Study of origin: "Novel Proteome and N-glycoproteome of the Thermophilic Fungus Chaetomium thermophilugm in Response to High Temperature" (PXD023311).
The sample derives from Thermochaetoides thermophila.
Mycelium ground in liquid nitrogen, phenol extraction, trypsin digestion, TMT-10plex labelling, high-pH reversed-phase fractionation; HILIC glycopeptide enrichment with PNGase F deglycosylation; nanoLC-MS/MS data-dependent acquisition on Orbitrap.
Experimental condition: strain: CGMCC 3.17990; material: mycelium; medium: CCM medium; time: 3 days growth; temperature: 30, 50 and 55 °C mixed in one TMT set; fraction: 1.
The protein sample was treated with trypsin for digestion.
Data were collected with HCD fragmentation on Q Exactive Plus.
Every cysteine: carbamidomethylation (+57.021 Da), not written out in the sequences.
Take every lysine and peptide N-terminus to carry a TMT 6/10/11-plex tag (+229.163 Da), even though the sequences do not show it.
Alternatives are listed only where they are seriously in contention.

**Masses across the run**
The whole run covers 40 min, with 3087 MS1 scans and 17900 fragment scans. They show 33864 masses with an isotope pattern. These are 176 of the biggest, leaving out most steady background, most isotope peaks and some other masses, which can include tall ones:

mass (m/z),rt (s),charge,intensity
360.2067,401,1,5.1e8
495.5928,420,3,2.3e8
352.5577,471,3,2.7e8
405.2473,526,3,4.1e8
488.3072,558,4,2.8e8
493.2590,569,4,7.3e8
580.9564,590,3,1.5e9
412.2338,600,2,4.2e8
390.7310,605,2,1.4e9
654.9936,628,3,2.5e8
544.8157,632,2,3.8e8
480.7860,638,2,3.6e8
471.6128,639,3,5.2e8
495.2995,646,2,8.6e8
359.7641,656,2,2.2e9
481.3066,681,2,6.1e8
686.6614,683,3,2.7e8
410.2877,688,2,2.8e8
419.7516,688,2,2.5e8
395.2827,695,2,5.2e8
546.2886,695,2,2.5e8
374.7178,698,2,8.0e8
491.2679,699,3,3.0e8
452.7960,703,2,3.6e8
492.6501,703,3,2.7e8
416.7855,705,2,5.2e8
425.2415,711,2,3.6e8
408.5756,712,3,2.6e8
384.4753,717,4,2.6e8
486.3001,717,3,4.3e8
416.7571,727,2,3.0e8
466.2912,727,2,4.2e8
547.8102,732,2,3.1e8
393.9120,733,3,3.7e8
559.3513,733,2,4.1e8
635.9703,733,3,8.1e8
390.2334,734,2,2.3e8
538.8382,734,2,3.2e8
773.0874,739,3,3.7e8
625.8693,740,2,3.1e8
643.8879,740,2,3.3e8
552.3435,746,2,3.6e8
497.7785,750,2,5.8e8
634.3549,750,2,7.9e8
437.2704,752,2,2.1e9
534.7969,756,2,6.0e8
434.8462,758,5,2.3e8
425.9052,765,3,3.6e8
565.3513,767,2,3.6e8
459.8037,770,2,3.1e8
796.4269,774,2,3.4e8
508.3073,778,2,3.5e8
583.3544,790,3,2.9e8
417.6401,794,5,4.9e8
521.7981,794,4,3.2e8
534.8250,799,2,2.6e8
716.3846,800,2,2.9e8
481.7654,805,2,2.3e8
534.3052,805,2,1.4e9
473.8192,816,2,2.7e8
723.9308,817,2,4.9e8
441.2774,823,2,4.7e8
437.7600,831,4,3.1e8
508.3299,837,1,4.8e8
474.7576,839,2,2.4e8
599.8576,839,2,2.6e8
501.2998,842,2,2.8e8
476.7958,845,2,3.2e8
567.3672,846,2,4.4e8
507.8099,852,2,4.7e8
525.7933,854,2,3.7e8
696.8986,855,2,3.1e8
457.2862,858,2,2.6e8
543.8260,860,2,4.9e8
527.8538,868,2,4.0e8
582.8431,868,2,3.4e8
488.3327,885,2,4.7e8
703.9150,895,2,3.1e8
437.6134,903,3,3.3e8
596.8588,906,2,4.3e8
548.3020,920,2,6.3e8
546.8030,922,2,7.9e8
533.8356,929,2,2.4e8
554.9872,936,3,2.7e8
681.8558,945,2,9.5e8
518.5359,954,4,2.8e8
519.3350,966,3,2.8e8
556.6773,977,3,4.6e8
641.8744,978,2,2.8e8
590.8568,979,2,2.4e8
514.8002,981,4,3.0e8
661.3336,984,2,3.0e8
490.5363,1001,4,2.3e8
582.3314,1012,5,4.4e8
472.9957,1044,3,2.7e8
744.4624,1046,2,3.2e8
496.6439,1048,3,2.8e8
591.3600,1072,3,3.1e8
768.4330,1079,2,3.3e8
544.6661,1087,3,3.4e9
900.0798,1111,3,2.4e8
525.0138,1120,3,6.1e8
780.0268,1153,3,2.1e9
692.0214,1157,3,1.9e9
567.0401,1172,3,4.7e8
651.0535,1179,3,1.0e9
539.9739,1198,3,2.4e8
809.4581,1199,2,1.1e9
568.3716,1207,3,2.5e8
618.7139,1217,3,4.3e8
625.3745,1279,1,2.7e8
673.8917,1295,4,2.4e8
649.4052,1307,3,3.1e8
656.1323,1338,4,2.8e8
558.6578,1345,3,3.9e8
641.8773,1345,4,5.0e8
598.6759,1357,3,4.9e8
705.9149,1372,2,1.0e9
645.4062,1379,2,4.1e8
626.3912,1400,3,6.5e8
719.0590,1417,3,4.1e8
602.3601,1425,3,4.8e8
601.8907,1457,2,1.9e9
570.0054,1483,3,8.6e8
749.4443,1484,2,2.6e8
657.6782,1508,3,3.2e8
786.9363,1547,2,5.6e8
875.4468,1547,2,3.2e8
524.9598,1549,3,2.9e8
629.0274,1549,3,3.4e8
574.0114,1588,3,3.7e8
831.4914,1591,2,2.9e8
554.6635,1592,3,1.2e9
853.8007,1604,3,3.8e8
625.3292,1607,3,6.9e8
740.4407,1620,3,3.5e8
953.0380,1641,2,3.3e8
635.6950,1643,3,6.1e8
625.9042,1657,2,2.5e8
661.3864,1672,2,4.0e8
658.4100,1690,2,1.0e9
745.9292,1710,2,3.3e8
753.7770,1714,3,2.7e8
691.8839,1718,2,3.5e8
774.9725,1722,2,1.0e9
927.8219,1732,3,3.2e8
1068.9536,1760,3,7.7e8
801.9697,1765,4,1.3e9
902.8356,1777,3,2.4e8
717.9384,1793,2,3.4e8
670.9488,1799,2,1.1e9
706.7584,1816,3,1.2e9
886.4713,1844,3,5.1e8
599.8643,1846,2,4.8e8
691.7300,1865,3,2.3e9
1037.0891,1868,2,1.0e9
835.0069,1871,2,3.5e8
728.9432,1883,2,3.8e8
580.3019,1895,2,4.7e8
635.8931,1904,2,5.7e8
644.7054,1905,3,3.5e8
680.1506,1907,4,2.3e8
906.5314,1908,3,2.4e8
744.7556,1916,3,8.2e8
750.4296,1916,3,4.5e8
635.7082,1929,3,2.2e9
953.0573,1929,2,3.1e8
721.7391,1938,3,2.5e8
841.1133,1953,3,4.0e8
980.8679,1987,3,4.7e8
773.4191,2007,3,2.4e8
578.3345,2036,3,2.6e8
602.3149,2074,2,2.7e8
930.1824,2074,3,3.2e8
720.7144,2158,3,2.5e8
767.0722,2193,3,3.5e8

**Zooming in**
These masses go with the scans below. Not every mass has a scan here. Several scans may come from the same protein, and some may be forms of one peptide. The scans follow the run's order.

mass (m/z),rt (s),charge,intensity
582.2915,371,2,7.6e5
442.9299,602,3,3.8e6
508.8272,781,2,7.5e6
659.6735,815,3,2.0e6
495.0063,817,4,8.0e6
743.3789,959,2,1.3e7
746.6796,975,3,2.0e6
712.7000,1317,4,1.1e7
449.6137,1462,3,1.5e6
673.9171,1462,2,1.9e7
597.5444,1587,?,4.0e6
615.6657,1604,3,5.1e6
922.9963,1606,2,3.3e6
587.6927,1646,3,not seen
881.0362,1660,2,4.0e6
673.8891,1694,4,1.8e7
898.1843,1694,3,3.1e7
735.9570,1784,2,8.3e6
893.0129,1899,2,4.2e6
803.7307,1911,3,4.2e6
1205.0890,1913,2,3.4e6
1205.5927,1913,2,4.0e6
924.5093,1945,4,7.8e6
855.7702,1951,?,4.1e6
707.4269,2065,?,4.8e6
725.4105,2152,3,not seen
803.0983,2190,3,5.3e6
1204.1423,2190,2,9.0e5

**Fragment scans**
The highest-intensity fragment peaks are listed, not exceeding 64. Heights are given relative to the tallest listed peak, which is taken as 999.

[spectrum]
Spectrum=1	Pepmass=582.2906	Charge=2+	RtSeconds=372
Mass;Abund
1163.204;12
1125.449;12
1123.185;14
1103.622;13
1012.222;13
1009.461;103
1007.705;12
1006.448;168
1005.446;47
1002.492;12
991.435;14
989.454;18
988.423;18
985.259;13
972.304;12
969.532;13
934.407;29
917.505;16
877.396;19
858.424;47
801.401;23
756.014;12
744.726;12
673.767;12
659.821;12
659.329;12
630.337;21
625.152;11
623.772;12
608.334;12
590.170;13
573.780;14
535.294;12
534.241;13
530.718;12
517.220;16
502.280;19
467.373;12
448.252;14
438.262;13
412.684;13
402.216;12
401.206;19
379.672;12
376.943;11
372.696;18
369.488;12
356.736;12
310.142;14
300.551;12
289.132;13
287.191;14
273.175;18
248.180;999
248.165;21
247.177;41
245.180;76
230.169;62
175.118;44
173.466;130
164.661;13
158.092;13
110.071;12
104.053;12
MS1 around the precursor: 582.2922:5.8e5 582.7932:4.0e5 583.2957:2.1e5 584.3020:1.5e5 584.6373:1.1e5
Candidate peptides:
1) GSGAQGGGGMR, moderate, 80%
2) something unlisted, very weak, 20%
Explained peaks: 175.118 y1 | 534.241 y6 | 877.396 y10 | 287.191 b1 | 502.280 b4 | 630.337 b5 | 801.401 b8 | 858.424 b9 | 989.454 b10 | 158.092 y1-NH3 | 289.132 y2-NH3 | 517.220 y6-NH3 | 573.780 prec-NH3 2+ | 104.053 Imm-M | 230.169 tag ion

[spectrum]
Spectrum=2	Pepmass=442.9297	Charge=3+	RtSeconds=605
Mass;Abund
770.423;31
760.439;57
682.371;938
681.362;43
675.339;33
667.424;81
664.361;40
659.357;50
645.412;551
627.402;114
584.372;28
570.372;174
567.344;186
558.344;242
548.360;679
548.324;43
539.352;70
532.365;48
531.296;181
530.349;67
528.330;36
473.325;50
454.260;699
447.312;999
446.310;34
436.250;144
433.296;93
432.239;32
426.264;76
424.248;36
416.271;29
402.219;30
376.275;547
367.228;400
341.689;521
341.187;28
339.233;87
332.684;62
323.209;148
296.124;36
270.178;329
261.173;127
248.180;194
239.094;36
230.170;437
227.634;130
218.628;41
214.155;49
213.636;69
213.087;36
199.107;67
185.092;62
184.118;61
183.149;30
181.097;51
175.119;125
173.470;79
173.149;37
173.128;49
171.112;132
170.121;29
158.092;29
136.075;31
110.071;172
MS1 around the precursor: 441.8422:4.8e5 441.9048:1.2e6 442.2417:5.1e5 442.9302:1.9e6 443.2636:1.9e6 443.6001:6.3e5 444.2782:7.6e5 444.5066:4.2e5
Candidate peptides:
1) HSIDPTAK, very strong, 99%
Explained peaks: 376.275 y1 | 447.312 y2 | 548.360 y3 | 645.412 y4 | 323.209 y4 2+ | 760.439 y5 | 367.228 b1 | 184.118 b1 2+ | 454.260 b2 | 227.634 b2 2+ | 567.344 b3 | 682.371 b4 | 341.689 b4 2+ | 530.349 y3-H2O | 627.402 y4-H2O | 436.250 b2-H2O | 218.628 b2-H2O 2+ | 664.361 b4-H2O | 332.684 b4-H2O 2+ | 339.233 a1 | 426.264 a2 | 539.352 a3 | 171.112 int PT-CO | 181.097 int PT-H2O | 185.092 int DP-CO | 199.107 int PT | 213.087 int DP | 110.071 Imm-H | 230.170 tag ion

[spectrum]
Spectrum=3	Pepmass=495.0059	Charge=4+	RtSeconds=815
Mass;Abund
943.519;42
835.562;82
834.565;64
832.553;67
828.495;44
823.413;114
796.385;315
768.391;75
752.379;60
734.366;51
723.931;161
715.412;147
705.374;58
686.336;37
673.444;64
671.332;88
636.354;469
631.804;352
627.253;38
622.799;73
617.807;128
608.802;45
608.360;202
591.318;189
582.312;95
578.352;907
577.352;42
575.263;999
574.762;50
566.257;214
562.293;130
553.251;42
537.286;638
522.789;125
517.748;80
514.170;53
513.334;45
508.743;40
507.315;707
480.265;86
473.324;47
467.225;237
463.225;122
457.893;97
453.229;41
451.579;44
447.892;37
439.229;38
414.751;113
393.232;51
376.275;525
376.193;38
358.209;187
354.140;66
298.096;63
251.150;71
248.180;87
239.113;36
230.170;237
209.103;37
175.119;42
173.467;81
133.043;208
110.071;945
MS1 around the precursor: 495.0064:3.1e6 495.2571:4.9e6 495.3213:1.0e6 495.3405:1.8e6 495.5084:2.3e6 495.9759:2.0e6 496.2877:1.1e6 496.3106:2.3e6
Candidate peptides:
1) YSGVCHTDLHAMK, very strong, 99%
Explained peaks: 376.275 y1 | 507.315 y2 | 578.352 y3 | 715.412 y4 | 358.209 y4 2+ | 828.495 y5 | 414.751 y5 2+ | 943.519 y6 | 522.789 y7 2+ | 591.318 y8 2+ | 671.332 y9 2+ | 447.892 y9 3+ | 393.232 b1 | 480.265 b2 | 537.286 b3 | 636.354 b4 | 796.385 b5 | 467.225 b6 2+ | 517.748 b7 2+ | 575.263 b8 2+ | 631.804 b9 2+ | 582.312 y8-H2O 2+ | 508.743 b7-H2O 2+ | 566.257 b8-H2O 2+ | 622.799 b9-H2O 2+ | 608.360 a4 | 768.391 a5 | 209.103 int HA | 239.113 int HT | 251.150 int LH | 298.096 int CH | 354.140 int HTD | 453.229 int LHAM | 514.170 int CHTD | 110.071 Imm-H | 133.043 Imm-C(cam) | 230.170 tag ion

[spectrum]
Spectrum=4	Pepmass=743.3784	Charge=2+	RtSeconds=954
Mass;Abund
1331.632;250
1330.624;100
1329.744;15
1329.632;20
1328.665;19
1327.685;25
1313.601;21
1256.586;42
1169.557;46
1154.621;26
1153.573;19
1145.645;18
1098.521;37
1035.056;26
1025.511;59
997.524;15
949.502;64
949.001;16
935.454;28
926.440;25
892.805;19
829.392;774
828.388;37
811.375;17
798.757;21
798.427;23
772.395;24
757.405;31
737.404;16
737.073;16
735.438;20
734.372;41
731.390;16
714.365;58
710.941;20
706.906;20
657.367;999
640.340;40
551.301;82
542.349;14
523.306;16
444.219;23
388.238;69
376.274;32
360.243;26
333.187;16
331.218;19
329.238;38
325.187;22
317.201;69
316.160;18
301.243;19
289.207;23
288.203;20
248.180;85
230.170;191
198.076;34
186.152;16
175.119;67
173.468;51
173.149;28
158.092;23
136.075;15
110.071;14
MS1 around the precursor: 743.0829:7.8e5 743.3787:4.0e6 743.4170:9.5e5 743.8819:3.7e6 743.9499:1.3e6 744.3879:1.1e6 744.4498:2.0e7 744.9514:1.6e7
Candidate peptides:
1) SAYYDPVQGTR, very strong, 99%
Explained peaks: 175.119 y1 | 333.187 y3 | 657.367 y6 | 772.395 y7 | 935.454 y8 | 1098.521 y9 | 1169.557 y10 | 317.201 b1 | 388.238 b2 | 551.301 b3 | 714.365 b4 | 829.392 b5 | 926.440 b6 | 1025.511 b7 | 1153.573 b8 | 158.092 y1-NH3 | 316.160 y3-NH3 | 444.219 y4-NH3 | 640.340 y6-NH3 | 811.375 b5-H2O | 289.207 a1 | 360.243 a2 | 523.306 a3 | 734.372 prec-H2O 2+ | 325.187 int PVQ | 136.075 Imm-Y | 230.170 tag ion

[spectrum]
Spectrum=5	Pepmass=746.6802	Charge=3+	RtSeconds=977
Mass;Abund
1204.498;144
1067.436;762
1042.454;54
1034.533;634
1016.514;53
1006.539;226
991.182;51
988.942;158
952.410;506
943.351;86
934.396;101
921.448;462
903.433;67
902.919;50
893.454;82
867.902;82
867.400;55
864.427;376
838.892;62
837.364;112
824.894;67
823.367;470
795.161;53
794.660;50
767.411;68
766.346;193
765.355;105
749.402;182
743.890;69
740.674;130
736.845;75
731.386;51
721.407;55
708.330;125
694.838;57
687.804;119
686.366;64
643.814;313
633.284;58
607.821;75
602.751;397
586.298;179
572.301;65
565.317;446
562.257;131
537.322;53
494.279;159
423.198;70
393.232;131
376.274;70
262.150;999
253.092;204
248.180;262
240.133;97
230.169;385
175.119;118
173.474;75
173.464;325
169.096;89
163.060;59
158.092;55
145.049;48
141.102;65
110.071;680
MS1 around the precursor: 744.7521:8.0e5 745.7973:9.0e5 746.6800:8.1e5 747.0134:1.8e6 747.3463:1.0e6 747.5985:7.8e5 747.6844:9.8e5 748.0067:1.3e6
Candidate peptides:
1) YTAPSN(deam)GLHDEGGFGAGDSR, very strong, 99%
Explained peaks: 175.119 y1 | 262.150 y2 | 562.257 y6 | 766.346 y8 | 823.367 y9 | 952.410 y10 | 1067.436 y11 | 1204.498 y12 | 602.751 y12 2+ | 687.804 y14 2+ | 837.364 y17 2+ | 393.232 b1 | 494.279 b2 | 565.317 b3 | 749.402 b5 | 864.427 b6 | 921.448 b7 | 1034.533 b8 | 586.298 b9 2+ | 643.814 b10 2+ | 708.330 b11 2+ | 736.845 b12 2+ | 765.355 b13 2+ | 838.892 b14 2+ | 867.400 b15 2+ | 902.919 b16 2+ | 988.942 b18 2+ | 158.092 y1-NH3 | 934.396 y10-H2O | 731.386 b5-H2O | 903.433 b7-H2O | 1016.514 b8-H2O | 537.322 a3 | 721.407 a5 | 893.454 a7 | 1006.539 a8 | 740.674 prec-H2O 3+ | 141.102 int AP-CO | 169.096 int AP | 253.092 int HD | 423.198 int N(deam)GLH | 110.071 Imm-H | 230.169 tag ion | 867.902 b15 2+ isotope

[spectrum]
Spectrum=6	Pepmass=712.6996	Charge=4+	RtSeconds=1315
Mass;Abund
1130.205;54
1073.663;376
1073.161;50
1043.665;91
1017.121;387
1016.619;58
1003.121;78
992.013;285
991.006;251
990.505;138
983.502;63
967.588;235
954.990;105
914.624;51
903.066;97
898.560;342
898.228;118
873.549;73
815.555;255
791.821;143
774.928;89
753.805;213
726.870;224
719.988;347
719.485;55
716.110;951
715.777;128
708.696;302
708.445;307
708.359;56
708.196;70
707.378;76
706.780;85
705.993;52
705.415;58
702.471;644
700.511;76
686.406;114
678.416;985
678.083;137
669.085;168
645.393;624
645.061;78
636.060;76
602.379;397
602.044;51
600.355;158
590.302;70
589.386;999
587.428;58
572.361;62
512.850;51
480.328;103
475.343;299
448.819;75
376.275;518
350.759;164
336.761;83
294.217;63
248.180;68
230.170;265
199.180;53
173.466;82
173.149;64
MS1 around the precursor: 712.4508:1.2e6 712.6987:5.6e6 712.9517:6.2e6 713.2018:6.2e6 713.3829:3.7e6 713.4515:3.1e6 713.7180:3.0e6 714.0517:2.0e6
Candidate peptides: unidentified

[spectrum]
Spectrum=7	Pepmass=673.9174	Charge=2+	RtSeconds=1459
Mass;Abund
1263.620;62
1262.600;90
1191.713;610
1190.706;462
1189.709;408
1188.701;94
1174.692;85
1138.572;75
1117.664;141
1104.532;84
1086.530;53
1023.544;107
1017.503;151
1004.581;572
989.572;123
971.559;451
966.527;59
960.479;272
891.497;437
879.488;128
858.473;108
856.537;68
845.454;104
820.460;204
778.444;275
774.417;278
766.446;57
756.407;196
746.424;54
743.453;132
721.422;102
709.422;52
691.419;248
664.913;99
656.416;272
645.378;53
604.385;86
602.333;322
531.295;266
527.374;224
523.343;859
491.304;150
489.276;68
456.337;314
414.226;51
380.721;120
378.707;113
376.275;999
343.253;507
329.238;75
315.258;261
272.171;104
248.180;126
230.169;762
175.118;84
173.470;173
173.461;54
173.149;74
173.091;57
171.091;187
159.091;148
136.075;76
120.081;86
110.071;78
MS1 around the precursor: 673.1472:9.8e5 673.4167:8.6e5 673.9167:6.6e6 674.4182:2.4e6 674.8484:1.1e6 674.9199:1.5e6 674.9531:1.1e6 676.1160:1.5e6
Candidate peptides:
1) ILAESLDK, very strong, 99%
Explained peaks: 376.275 y1 | 491.304 y2 | 604.385 y3 | 691.419 y4 | 820.460 y5 | 891.497 y6 | 1004.581 y7 | 343.253 b1 | 456.337 b2 | 527.374 b3 | 656.416 b4 | 743.453 b5 | 856.537 b6 | 971.559 b7 | 315.258 a1 | 664.913 prec-H2O 2+ | 230.169 tag ion

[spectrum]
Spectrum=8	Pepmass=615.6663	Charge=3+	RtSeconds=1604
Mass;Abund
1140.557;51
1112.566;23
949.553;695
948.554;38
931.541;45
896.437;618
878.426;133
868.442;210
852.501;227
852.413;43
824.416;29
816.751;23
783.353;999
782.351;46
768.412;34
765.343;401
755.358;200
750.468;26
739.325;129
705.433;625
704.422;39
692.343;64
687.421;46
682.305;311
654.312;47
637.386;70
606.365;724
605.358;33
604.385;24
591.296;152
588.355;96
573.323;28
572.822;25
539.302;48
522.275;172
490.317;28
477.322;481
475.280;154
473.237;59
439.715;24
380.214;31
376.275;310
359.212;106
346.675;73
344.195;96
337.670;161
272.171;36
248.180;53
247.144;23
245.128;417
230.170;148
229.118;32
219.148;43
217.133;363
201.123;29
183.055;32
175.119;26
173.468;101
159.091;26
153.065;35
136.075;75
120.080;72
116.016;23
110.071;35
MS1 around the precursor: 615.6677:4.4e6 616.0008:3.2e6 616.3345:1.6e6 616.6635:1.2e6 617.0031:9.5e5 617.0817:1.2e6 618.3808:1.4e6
Candidate peptides:
1) EYCTIPFVETK, very strong, 99%
Explained peaks: 376.275 y1 | 477.322 y2 | 606.365 y3 | 705.433 y4 | 852.501 y5 | 949.553 y6 | 475.280 y6 2+ | 359.212 b1 | 522.275 b2 | 682.305 b3 | 783.353 b4 | 896.437 b5 | 1140.557 b7 | 588.355 y3-H2O | 687.421 y4-H2O | 931.541 y6-H2O | 765.343 b4-H2O | 878.426 b5-H2O | 654.312 a3 | 755.358 a4 | 868.442 a5 | 1112.566 a7 | 201.123 int VE-CO | 217.133 int PF-CO | 219.148 int FV-CO | 229.118 int VE | 245.128 int PF | 247.144 int FV | 344.195 int PFV | 473.237 int PFVE | 120.080 Imm-F | 136.075 Imm-Y | 230.170 tag ion

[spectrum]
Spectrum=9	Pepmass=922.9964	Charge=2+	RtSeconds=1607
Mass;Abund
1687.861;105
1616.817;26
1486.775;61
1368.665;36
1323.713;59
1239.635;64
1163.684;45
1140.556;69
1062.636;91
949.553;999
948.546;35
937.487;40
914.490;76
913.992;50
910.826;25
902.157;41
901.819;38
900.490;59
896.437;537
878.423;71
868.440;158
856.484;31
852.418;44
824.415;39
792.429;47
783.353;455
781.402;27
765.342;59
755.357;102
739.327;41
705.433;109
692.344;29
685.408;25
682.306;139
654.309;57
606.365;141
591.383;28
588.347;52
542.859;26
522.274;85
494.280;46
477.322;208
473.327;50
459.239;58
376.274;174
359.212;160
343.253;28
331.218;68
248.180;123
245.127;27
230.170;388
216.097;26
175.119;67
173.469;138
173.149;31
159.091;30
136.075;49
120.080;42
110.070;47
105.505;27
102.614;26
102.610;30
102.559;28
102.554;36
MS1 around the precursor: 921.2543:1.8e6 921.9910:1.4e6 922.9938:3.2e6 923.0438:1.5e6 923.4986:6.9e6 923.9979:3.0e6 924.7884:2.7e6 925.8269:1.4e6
Same neutral mass as scan 8, in a different charge state and at about the same time. Shared peaks include that scan's b4, b5, b7, y1, y2, y3, y4 and y6.
Candidate peptides:
1) EYCTIPFVETK, very strong, 99%
Explained peaks: 376.274 y1 | 477.322 y2 | 606.365 y3 | 705.433 y4 | 949.553 y6 | 1062.636 y7 | 1163.684 y8 | 1323.713 y9 | 1486.775 y10 | 359.212 b1 | 522.274 b2 | 682.306 b3 | 783.353 b4 | 896.437 b5 | 1140.556 b7 | 1239.635 b8 | 1368.665 b9 | 765.342 b4-H2O | 878.423 b5-H2O | 331.218 a1 | 494.280 a2 | 654.309 a3 | 755.357 a4 | 868.440 a5 | 913.992 prec-H2O 2+ | 245.127 int PF | 120.080 Imm-F | 136.075 Imm-Y | 230.170 tag ion | 914.490 prec-H2O 2+ isotope

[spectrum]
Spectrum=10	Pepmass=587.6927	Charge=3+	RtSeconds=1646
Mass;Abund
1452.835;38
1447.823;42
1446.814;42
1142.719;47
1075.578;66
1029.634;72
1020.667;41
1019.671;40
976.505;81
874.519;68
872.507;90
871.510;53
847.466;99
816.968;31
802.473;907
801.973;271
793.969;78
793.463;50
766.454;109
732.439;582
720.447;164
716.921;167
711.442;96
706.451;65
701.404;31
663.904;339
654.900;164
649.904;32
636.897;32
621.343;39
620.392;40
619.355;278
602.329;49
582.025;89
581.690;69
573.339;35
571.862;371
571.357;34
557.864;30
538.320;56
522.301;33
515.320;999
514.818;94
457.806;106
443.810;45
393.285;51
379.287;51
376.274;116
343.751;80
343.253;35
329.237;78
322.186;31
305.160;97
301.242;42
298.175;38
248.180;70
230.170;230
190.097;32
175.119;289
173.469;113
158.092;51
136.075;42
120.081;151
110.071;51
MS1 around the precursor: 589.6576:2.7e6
Candidate peptides:
1) VKVEDIPSLFR, very strong, 99%
Explained peaks: 175.119 y1 | 322.186 y2 | 522.301 y4 | 619.355 y5 | 732.439 y6 | 847.466 y7 | 976.505 y8 | 1075.578 y9 | 716.921 y10 2+ | 329.237 b1 | 343.751 b2 2+ | 393.285 b3 2+ | 457.806 b4 2+ | 1029.634 b5 | 515.320 b5 2+ | 1142.719 b6 | 571.862 b6 2+ | 620.392 b7 2+ | 663.904 b8 2+ | 720.447 b9 2+ | 158.092 y1-NH3 | 305.160 y2-NH3 | 602.329 y5-NH3 | 654.900 b8-H2O 2+ | 711.442 b9-H2O 2+ | 301.242 a1 | 581.690 prec-H2O 3+ | 298.175 int IPS | 701.404 int KVED | 120.081 Imm-F | 230.170 tag ion | 582.025 prec-H2O 3+ isotope

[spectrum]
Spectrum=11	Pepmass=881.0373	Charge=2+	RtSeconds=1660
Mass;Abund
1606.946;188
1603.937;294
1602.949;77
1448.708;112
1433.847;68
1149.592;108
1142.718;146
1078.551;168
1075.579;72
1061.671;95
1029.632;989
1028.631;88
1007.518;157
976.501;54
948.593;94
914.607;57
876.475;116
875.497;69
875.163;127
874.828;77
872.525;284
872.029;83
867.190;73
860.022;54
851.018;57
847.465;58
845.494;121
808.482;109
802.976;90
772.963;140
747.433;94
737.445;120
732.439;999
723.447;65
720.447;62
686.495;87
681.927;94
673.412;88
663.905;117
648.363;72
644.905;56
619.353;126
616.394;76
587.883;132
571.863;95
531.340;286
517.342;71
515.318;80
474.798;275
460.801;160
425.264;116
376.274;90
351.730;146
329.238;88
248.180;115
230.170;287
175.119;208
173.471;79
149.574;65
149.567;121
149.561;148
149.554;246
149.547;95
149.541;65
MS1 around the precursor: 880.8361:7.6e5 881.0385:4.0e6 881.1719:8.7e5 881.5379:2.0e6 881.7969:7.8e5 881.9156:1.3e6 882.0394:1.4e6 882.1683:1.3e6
The same neutral mass as scan 10, at another charge and at about the same time. The peaks in common include that scan's b8 2+, b9 2+, y1, y5, y6, y7, y8 and y9.
Candidate peptides:
1) VKVEDIPSLFR, very strong, 99%
Explained peaks: 175.119 y1 | 619.353 y5 | 732.439 y6 | 847.465 y7 | 976.501 y8 | 1075.579 y9 | 329.238 b1 | 686.495 b2 | 914.607 b4 | 1029.632 b5 | 515.318 b5 2+ | 1142.718 b6 | 571.863 b6 2+ | 663.905 b8 2+ | 720.447 b9 2+ | 872.029 prec-H2O 2+ | 872.525 prec-NH3 2+ | 230.170 tag ion

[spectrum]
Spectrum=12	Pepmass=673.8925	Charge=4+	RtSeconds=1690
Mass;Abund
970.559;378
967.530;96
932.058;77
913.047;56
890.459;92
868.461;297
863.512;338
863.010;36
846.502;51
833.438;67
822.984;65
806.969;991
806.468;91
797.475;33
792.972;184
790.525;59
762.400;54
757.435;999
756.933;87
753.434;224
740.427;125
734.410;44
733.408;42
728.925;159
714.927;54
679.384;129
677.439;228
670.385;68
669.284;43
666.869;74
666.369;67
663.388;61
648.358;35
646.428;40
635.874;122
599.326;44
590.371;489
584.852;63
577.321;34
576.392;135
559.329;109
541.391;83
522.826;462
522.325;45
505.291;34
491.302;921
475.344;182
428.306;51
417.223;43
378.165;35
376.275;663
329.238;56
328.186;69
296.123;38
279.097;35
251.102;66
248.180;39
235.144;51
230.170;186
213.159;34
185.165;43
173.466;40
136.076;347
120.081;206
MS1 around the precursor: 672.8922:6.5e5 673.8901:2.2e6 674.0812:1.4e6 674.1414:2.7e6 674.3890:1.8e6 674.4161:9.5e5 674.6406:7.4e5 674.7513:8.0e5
Candidate peptides:
1) TLDAGKPESVGVIVDYVDK, strong, 90%
Explained peaks: 376.275 y1 | 491.302 y2 | 590.371 y3 | 753.434 y4 | 868.461 y5 | 967.530 y6 | 559.329 b3 | 522.826 b6 2+ | 635.874 b8 2+ | 679.384 b9 2+ | 728.925 b10 2+ | 757.435 b11 2+ | 806.969 b12 2+ | 863.512 b13 2+ | 913.047 b14 2+ | 970.559 b15 2+ | 670.385 b9-H2O 2+ | 185.165 int VI-CO | 213.159 int VI | 251.102 int DY-CO | 279.097 int DY | 328.186 int IVD | 378.165 int VDY | 136.076 Imm-Y | 230.170 tag ion

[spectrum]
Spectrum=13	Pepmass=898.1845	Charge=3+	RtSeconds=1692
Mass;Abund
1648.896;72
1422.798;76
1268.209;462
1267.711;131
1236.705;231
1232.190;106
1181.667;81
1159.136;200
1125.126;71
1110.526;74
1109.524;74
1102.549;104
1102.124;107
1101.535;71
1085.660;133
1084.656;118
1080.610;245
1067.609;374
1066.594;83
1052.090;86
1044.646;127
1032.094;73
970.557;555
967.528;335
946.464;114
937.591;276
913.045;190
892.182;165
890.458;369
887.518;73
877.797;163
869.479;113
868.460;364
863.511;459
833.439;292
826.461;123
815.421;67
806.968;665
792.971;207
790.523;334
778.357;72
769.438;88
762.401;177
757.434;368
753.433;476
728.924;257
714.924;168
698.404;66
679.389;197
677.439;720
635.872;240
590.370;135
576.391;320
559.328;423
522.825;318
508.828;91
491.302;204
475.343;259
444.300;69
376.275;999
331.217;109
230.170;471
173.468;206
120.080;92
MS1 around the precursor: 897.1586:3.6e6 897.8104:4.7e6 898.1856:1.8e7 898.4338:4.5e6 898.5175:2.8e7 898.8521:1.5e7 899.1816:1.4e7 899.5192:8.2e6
The same neutral mass as scan 12, in a different charge state and at about the same time. Shared peaks include that scan's b14 2+, b15 2+, y1, y2, y3, y4, y5 and y6.
Candidate peptides:
1) TLDAGKPESVGVIVDYVDK, very strong, 99%
Explained peaks: 376.275 y1 | 491.302 y2 | 590.370 y3 | 753.433 y4 | 868.460 y5 | 967.528 y6 | 1080.610 y7 | 1236.705 y9 | 1422.798 y11 | 1648.896 y13 | 1032.094 y15 2+ | 1067.609 y16 2+ | 1125.126 y17 2+ | 1181.667 y18 2+ | 331.217 b1 | 444.300 b2 | 559.328 b3 | 1044.646 b6 | 522.825 b6 2+ | 635.872 b8 2+ | 679.389 b9 2+ | 728.924 b10 2+ | 757.434 b11 2+ | 806.968 b12 2+ | 863.511 b13 2+ | 913.045 b14 2+ | 970.557 b15 2+ | 1052.090 b16 2+ | 1159.136 b18 2+ | 892.182 prec-H2O 3+ | 230.170 tag ion

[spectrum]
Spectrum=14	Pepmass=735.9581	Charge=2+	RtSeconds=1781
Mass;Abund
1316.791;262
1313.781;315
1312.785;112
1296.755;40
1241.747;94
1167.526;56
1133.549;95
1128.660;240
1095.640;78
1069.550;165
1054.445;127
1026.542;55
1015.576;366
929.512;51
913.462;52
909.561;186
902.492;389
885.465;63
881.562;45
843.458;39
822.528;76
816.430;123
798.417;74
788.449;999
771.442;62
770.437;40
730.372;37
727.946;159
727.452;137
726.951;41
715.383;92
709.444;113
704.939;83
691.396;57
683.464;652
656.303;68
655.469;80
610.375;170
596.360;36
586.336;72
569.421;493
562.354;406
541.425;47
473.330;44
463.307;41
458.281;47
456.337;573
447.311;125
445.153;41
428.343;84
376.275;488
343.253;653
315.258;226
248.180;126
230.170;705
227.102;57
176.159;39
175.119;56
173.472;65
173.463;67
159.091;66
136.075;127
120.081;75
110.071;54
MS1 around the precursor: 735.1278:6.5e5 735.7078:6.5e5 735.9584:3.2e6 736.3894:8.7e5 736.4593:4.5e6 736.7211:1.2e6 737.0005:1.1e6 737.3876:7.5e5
Candidate peptides:
1) LILNPEWK, very strong, 99%
Explained peaks: 376.275 y1 | 562.354 y2 | 691.396 y3 | 788.449 y4 | 902.492 y5 | 1015.576 y6 | 1128.660 y7 | 343.253 b1 | 456.337 b2 | 569.421 b3 | 683.464 b4 | 909.561 b6 | 1095.640 b7 | 770.437 y4-H2O | 885.465 y5-NH3 | 315.258 a1 | 428.343 a2 | 541.425 a3 | 655.469 a4 | 881.562 a6 | 726.951 prec-H2O 2+ | 227.102 int PE | 159.091 Imm-W | 230.170 tag ion

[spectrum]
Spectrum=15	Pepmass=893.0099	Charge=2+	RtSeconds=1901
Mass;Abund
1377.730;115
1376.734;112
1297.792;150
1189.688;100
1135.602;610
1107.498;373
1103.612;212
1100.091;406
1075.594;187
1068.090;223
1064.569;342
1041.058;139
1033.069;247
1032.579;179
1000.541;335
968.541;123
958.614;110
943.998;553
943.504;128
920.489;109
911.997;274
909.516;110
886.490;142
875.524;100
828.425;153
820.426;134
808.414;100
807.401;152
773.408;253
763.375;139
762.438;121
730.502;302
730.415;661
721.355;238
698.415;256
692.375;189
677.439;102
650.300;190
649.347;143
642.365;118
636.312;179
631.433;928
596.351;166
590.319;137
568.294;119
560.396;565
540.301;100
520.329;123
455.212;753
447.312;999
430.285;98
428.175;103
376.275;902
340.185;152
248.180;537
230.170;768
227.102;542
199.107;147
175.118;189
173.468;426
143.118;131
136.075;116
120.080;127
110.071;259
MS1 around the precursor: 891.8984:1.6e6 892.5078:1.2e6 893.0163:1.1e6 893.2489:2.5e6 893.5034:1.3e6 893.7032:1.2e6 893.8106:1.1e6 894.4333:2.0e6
Candidate peptides:
1) YQQLIAELPPLNR picked at isotope +1, weak, 45%
2) something unlisted, weak, 55%
Explained peaks: 175.118 y1 | 596.351 y5 | 909.516 y8 | 649.347 b3 | 762.438 b4 | 875.524 b5 | 1075.594 b7 | 136.075 Imm-Y | 230.170 tag ion

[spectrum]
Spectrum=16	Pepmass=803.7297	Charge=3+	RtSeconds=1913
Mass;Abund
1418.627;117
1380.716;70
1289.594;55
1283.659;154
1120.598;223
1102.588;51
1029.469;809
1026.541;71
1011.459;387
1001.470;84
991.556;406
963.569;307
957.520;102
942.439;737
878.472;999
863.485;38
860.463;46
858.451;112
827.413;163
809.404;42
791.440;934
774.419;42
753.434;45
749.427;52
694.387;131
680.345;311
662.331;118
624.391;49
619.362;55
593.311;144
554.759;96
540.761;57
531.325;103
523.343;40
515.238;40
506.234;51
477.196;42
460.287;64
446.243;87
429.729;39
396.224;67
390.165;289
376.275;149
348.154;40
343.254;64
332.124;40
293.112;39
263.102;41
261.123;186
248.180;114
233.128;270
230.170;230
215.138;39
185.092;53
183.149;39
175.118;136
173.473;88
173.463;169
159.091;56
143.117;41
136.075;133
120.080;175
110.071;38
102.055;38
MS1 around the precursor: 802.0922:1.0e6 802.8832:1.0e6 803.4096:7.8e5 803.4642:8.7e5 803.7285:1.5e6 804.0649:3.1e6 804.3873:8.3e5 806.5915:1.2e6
Candidate peptides:
1) SEFSFDSPYEISPYATLAR, very strong, 99%
Explained peaks: 175.118 y1 | 460.287 y4 | 531.325 y5 | 694.387 y6 | 791.440 y7 | 396.224 y7 2+ | 878.472 y8 | 991.556 y9 | 1120.598 y10 | 1283.659 y11 | 1380.716 y12 | 446.243 b2 | 593.311 b3 | 680.345 b4 | 827.413 b5 | 942.439 b6 | 1029.469 b7 | 1289.594 b9 | 1418.627 b10 | 774.419 y7-NH3 | 860.463 y8-H2O | 1102.588 y10-H2O | 662.331 b4-H2O | 809.404 b5-H2O | 1011.459 b7-H2O | 1001.470 a7 | 185.092 int SP | 215.138 int TL | 233.128 int PY-CO | 261.123 int PY | 263.102 int FD | 293.112 int YE | 348.154 int SPY | 390.165 int PYE | 477.196 int SPYE | 102.055 Imm-E | 120.080 Imm-F | 136.075 Imm-Y | 230.170 tag ion

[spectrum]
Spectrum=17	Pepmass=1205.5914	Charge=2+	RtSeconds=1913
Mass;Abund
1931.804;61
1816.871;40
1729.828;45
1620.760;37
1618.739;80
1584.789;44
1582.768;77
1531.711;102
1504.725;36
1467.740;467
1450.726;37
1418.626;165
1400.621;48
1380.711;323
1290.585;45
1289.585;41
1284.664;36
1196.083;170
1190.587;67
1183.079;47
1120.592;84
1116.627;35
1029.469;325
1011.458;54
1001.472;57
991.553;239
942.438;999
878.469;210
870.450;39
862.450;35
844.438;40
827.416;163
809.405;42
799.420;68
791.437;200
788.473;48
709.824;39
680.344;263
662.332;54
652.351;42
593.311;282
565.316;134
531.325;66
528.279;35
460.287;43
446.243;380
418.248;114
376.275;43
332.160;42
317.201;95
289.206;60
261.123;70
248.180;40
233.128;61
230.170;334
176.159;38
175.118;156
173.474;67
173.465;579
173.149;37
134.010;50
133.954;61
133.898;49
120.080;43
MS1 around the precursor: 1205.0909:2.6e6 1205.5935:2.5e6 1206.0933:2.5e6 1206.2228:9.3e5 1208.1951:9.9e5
Candidate peptides:
1) SEFSFDSPYEISPYATLAR picked at isotope +1, very strong, 99%
Explained peaks: 175.118 y1 | 460.287 y4 | 531.325 y5 | 791.437 y7 | 878.469 y8 | 991.553 y9 | 1120.592 y10 | 1380.711 y12 | 1467.740 y13 | 1582.768 y14 | 1729.828 y15 | 1816.871 y16 | 317.201 b1 | 446.243 b2 | 593.311 b3 | 680.344 b4 | 827.416 b5 | 942.438 b6 | 1029.469 b7 | 1289.585 b9 | 1418.626 b10 | 1531.711 b11 | 1618.739 b12 | 1450.726 y13-NH3 | 662.332 b4-H2O | 809.405 b5-H2O | 1011.458 b7-H2O | 1400.621 b10-H2O | 289.206 a1 | 418.248 a2 | 565.316 a3 | 652.351 a4 | 799.420 a5 | 1001.472 a7 | 1196.083 prec-H2O 2+ | 233.128 int PY-CO | 261.123 int PY | 332.160 int PYA | 120.080 Imm-F | 230.170 tag ion | 1290.585 b9 isotope

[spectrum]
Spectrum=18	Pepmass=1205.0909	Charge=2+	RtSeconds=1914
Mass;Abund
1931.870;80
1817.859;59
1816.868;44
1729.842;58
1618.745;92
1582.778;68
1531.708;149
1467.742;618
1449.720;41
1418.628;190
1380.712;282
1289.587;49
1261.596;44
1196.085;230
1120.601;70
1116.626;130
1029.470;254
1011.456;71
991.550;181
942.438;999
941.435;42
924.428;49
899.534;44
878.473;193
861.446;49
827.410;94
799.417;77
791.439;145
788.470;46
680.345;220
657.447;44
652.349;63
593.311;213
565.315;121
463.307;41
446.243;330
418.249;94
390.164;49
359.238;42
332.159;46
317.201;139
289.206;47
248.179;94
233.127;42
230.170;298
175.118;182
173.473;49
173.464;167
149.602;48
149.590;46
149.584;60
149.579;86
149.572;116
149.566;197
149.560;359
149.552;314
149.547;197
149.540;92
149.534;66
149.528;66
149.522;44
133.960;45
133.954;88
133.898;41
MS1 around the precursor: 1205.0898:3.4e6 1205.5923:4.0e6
The same neutral mass as scan 16, in a different charge state and at about the same time. The peaks in common include that scan's b9, b10, y1, y7, y8, y9, y10 and y12.
Candidate peptides:
1) SEFSFDSPYEISPYATLAR, very strong, 99%
Explained peaks: 175.118 y1 | 359.238 y3 | 791.439 y7 | 878.473 y8 | 991.550 y9 | 1120.601 y10 | 1380.712 y12 | 1467.742 y13 | 1582.778 y14 | 1729.842 y15 | 1816.868 y16 | 317.201 b1 | 446.243 b2 | 593.311 b3 | 680.345 b4 | 827.410 b5 | 942.438 b6 | 1029.470 b7 | 1289.587 b9 | 1418.628 b10 | 1531.708 b11 | 1618.745 b12 | 861.446 y8-NH3 | 1449.720 y13-H2O | 924.428 b6-H2O | 1011.456 b7-H2O | 1931.870 b15-H2O | 289.206 a1 | 418.249 a2 | 565.315 a3 | 652.349 a4 | 799.417 a5 | 1261.596 a9 | 1196.085 prec-H2O 2+ | 332.159 int PYA | 390.164 int PYE | 230.170 tag ion | 1817.859 y16 isotope

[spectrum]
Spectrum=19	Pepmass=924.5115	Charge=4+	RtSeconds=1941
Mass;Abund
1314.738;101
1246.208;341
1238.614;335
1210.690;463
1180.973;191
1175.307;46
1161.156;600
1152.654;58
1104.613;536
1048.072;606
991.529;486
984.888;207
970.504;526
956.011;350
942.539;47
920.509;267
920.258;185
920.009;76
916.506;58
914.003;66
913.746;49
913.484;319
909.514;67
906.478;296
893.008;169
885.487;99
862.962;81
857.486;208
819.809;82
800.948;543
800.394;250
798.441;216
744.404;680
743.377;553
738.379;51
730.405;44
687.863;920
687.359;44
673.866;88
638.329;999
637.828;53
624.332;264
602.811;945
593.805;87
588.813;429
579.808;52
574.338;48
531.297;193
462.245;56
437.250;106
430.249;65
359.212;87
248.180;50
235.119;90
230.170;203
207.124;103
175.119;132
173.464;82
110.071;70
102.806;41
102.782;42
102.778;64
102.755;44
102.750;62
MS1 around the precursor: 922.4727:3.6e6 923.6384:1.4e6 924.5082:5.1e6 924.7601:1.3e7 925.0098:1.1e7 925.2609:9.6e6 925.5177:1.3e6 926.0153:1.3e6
Candidate peptides:
1) EATPDGLGPHAVLLLAVSEKPFQQATEYVR, very strong, 99%
Explained peaks: 175.119 y1 | 437.250 y3 | 738.379 y6 | 1238.614 y10 | 798.441 y11 2+ | 862.962 y12 2+ | 906.478 y13 2+ | 956.011 y14 2+ | 991.529 y15 2+ | 1048.072 y16 2+ | 1104.613 y17 2+ | 1161.156 y18 2+ | 1210.690 y19 2+ | 1246.208 y20 2+ | 1314.738 y21 2+ | 984.888 y25 3+ | 359.212 b1 | 430.249 b2 | 531.297 b3 | 743.377 b5 | 800.394 b6 | 913.484 b7 | 970.504 b8 | 602.811 b10 2+ | 638.329 b11 2+ | 687.863 b12 2+ | 744.404 b13 2+ | 800.948 b14 2+ | 857.486 b15 2+ | 893.008 b16 2+ | 942.539 b17 2+ | 819.809 b20 3+ | 593.805 b10-H2O 2+ | 885.487 a7 | 920.009 prec-H2O 4+ | 920.258 prec-NH3 4+ | 207.124 int PH-CO | 235.119 int PH | 574.338 int SEK | 110.071 Imm-H | 230.170 tag ion | 920.509 prec-NH3 4+ isotope

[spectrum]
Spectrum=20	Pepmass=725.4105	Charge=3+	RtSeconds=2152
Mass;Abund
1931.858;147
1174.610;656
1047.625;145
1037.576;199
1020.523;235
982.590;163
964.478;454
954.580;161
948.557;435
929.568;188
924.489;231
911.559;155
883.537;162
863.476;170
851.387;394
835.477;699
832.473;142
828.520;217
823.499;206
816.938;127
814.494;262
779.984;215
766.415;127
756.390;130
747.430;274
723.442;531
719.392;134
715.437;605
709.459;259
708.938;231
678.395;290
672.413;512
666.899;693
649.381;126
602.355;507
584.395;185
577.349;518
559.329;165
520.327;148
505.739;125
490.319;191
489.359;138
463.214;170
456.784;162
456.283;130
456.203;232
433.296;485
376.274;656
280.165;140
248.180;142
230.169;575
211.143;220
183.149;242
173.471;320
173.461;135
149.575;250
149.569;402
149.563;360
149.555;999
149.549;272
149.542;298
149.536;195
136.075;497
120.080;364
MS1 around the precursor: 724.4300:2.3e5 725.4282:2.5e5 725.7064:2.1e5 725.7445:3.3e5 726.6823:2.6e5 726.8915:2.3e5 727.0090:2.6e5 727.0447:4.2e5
Candidate peptides:
1) MLQLLTAPIITEDMVTR, strong, 90%
Explained peaks: 851.387 y7 | 964.478 y8 | 1174.610 y10 | 602.355 b3 | 715.437 b4 | 828.520 b5 | 929.568 b6 | 456.283 b2-H2O | 911.559 b6-H2O | 982.590 b7-H2O | 230.169 tag ion

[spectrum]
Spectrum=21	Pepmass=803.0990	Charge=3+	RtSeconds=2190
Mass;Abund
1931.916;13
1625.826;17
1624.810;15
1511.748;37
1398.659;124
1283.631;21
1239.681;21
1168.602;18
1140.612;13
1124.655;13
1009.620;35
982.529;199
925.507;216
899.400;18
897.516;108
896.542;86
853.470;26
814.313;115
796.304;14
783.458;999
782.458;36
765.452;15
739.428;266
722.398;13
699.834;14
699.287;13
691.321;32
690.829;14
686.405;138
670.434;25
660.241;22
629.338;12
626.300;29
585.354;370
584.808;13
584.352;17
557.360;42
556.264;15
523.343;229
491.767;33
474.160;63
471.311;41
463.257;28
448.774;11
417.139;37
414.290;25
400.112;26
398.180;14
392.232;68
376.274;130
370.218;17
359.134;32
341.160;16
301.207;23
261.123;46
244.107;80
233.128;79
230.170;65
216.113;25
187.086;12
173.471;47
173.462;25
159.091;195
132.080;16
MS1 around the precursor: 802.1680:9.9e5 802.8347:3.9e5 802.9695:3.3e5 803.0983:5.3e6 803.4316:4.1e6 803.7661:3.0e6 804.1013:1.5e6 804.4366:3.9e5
Candidate peptides:
1) ALGNPGWGWDDLLPYFK, very strong, 99%
Explained peaks: 376.274 y1 | 523.343 y2 | 686.405 y3 | 783.458 y4 | 392.232 y4 2+ | 896.542 y5 | 448.774 y5 2+ | 1009.620 y6 | 1124.655 y7 | 1239.681 y8 | 301.207 b1 | 414.290 b2 | 471.311 b3 | 585.354 b4 | 739.428 b6 | 925.507 b7 | 982.529 b8 | 1168.602 b9 | 1283.631 b10 | 1398.659 b11 | 1511.748 b12 | 765.452 y4-H2O | 722.398 b6-NH3 | 557.360 a4 | 897.516 a7 | 1140.612 a9 | 216.113 int GW-CO | 233.128 int PY-CO | 244.107 int GW | 261.123 int PY | 341.160 int PGW | 359.134 int GWD | 398.180 int PGWG | 417.139 int WDD | 474.160 int GWDD | 699.287 int PGWGWD | 159.091 Imm-W | 230.170 tag ion

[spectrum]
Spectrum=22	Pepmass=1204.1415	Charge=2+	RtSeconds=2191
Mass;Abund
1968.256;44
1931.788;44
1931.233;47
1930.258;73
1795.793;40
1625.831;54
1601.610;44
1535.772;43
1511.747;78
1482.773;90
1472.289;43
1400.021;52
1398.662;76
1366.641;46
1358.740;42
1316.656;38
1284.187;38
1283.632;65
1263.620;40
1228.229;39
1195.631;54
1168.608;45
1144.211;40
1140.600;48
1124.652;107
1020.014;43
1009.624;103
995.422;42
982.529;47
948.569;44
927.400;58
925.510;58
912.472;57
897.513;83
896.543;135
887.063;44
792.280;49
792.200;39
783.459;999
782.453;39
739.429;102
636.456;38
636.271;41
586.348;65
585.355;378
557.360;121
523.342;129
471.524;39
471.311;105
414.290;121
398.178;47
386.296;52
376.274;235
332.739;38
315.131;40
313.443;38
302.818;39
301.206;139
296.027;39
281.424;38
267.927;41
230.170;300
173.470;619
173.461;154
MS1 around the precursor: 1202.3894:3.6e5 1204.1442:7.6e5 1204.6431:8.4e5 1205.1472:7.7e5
The same neutral mass as scan 21, in a different charge state and at about the same time. Shared peaks include scan 21's b11, b12, y1, y2, y4, y5, y6 and y7.
Candidate peptides:
1) ALGNPGWGWDDLLPYFK, very strong, 99%
Explained peaks: 376.274 y1 | 523.342 y2 | 783.459 y4 | 896.543 y5 | 1009.624 y6 | 1124.652 y7 | 1482.773 y10 | 301.206 b1 | 414.290 b2 | 471.311 b3 | 585.355 b4 | 739.429 b6 | 925.510 b7 | 982.529 b8 | 1168.608 b9 | 1283.632 b10 | 1398.662 b11 | 1511.747 b12 | 386.296 a2 | 557.360 a4 | 897.513 a7 | 1195.631 prec-NH3 2+ | 398.178 int PGWG | 230.170 tag ion

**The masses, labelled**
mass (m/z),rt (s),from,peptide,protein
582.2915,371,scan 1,GSGAQGGGGMR (uncertain),"DUO1, if the peptide is right"
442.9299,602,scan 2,HSIDPTAK,Protein kinase domain-containing protein (G0S7N3)
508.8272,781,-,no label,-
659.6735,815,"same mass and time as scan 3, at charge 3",YSGVCHTDLHAMK,alcohol dehydrogenase (G0RXX4)
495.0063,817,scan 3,YSGVCHTDLHAMK,alcohol dehydrogenase (G0RXX4)
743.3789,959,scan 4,SAYYDPVQGTR,Glucose-methanol-choline oxidoreductase N-terminal domain-containing protein (G0S9V1)
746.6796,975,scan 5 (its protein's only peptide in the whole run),YTAPSN(deam)GLHDEGGFGAGDSR,Vacuolar protein sorting-associated protein 17 (G0S876) (rests on one peptide)
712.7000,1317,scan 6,no label,-
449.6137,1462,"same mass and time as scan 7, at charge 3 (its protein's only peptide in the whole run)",ILAESLDK,Nucleolar protein 56 (G0S2U4) (rests on one peptide)
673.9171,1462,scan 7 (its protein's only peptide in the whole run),ILAESLDK,Nucleolar protein 56 (G0S2U4) (rests on one peptide)
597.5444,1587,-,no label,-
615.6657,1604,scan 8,EYCTIPFVETK,Peptide hydrolase (G0S799)
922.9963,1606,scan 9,EYCTIPFVETK,Peptide hydrolase (G0S799)
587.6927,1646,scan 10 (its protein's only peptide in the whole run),VKVEDIPSLFR,Glycerol-3-phosphate dehydrogenase [NAD(+)] (G0SC59) (rests on one peptide)
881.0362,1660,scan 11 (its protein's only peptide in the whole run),VKVEDIPSLFR,Glycerol-3-phosphate dehydrogenase [NAD(+)] (G0SC59) (rests on one peptide)
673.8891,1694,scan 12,TLDAGKPESVGVIVDYVDK,Peptide hydrolase (G0S799)
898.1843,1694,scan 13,TLDAGKPESVGVIVDYVDK,Peptide hydrolase (G0S799)
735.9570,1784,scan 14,LILNPEWK,DUO1
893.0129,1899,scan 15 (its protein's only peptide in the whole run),YQQLIAELPPLNR picked at isotope +1 (only a guess),"Putative GTPase-activating protein (G0SFI1), if the peptide is right (rests on one peptide)"
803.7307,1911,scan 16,SEFSFDSPYEISPYATLAR,Protein kinase domain-containing protein (G0S7N3)
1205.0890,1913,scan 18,SEFSFDSPYEISPYATLAR,Protein kinase domain-containing protein (G0S7N3)
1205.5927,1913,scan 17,SEFSFDSPYEISPYATLAR picked at isotope +1,Protein kinase domain-containing protein (G0S7N3)
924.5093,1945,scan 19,EATPDGLGPHAVLLLAVSEKPFQQATEYVR,alcohol dehydrogenase (G0RXX4)
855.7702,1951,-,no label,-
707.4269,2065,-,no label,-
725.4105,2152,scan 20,MLQLLTAPIITEDMVTR,Protein kinase domain-containing protein (G0S7N3)
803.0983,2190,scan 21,ALGNPGWGWDDLLPYFK,Glucose-methanol-choline oxidoreductase N-terminal domain-containing protein (G0S9V1)
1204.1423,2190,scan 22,ALGNPGWGWDDLLPYFK,Glucose-methanol-choline oxidoreductase N-terminal domain-containing protein (G0S9V1)

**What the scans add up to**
- Scans 2, 16, 17, 18 and 20: 3 peptides of Protein kinase domain-containing protein (CTHT_0036940, G0S7N3, Chaetomium thermophilum). These scans cover residues 178-194, 224-231 and 263-281 of its 676 residues.
- Scans 3 and 19: 2 peptides of alcohol dehydrogenase (CTHT_0004620, G0RXX4, Chaetomium thermophilum). These scans cover residues 43-55 and 237-266 of its 353 residues.
- Scans 4, 21 and 22: 2 peptides of Glucose-methanol-choline oxidoreductase N-terminal domain-containing protein (CTHT_0047270, G0S9V1, Chaetomium thermophilum). These scans cover residues 141-157 and 245-255 of its 628 residues.
- Scans 8, 9, 12 and 13: 2 peptides of Peptide hydrolase (CTHT_0036100, G0S799, Chaetomium thermophilum). These scans cover residues 285-303 and 315-325 of its 407 residues.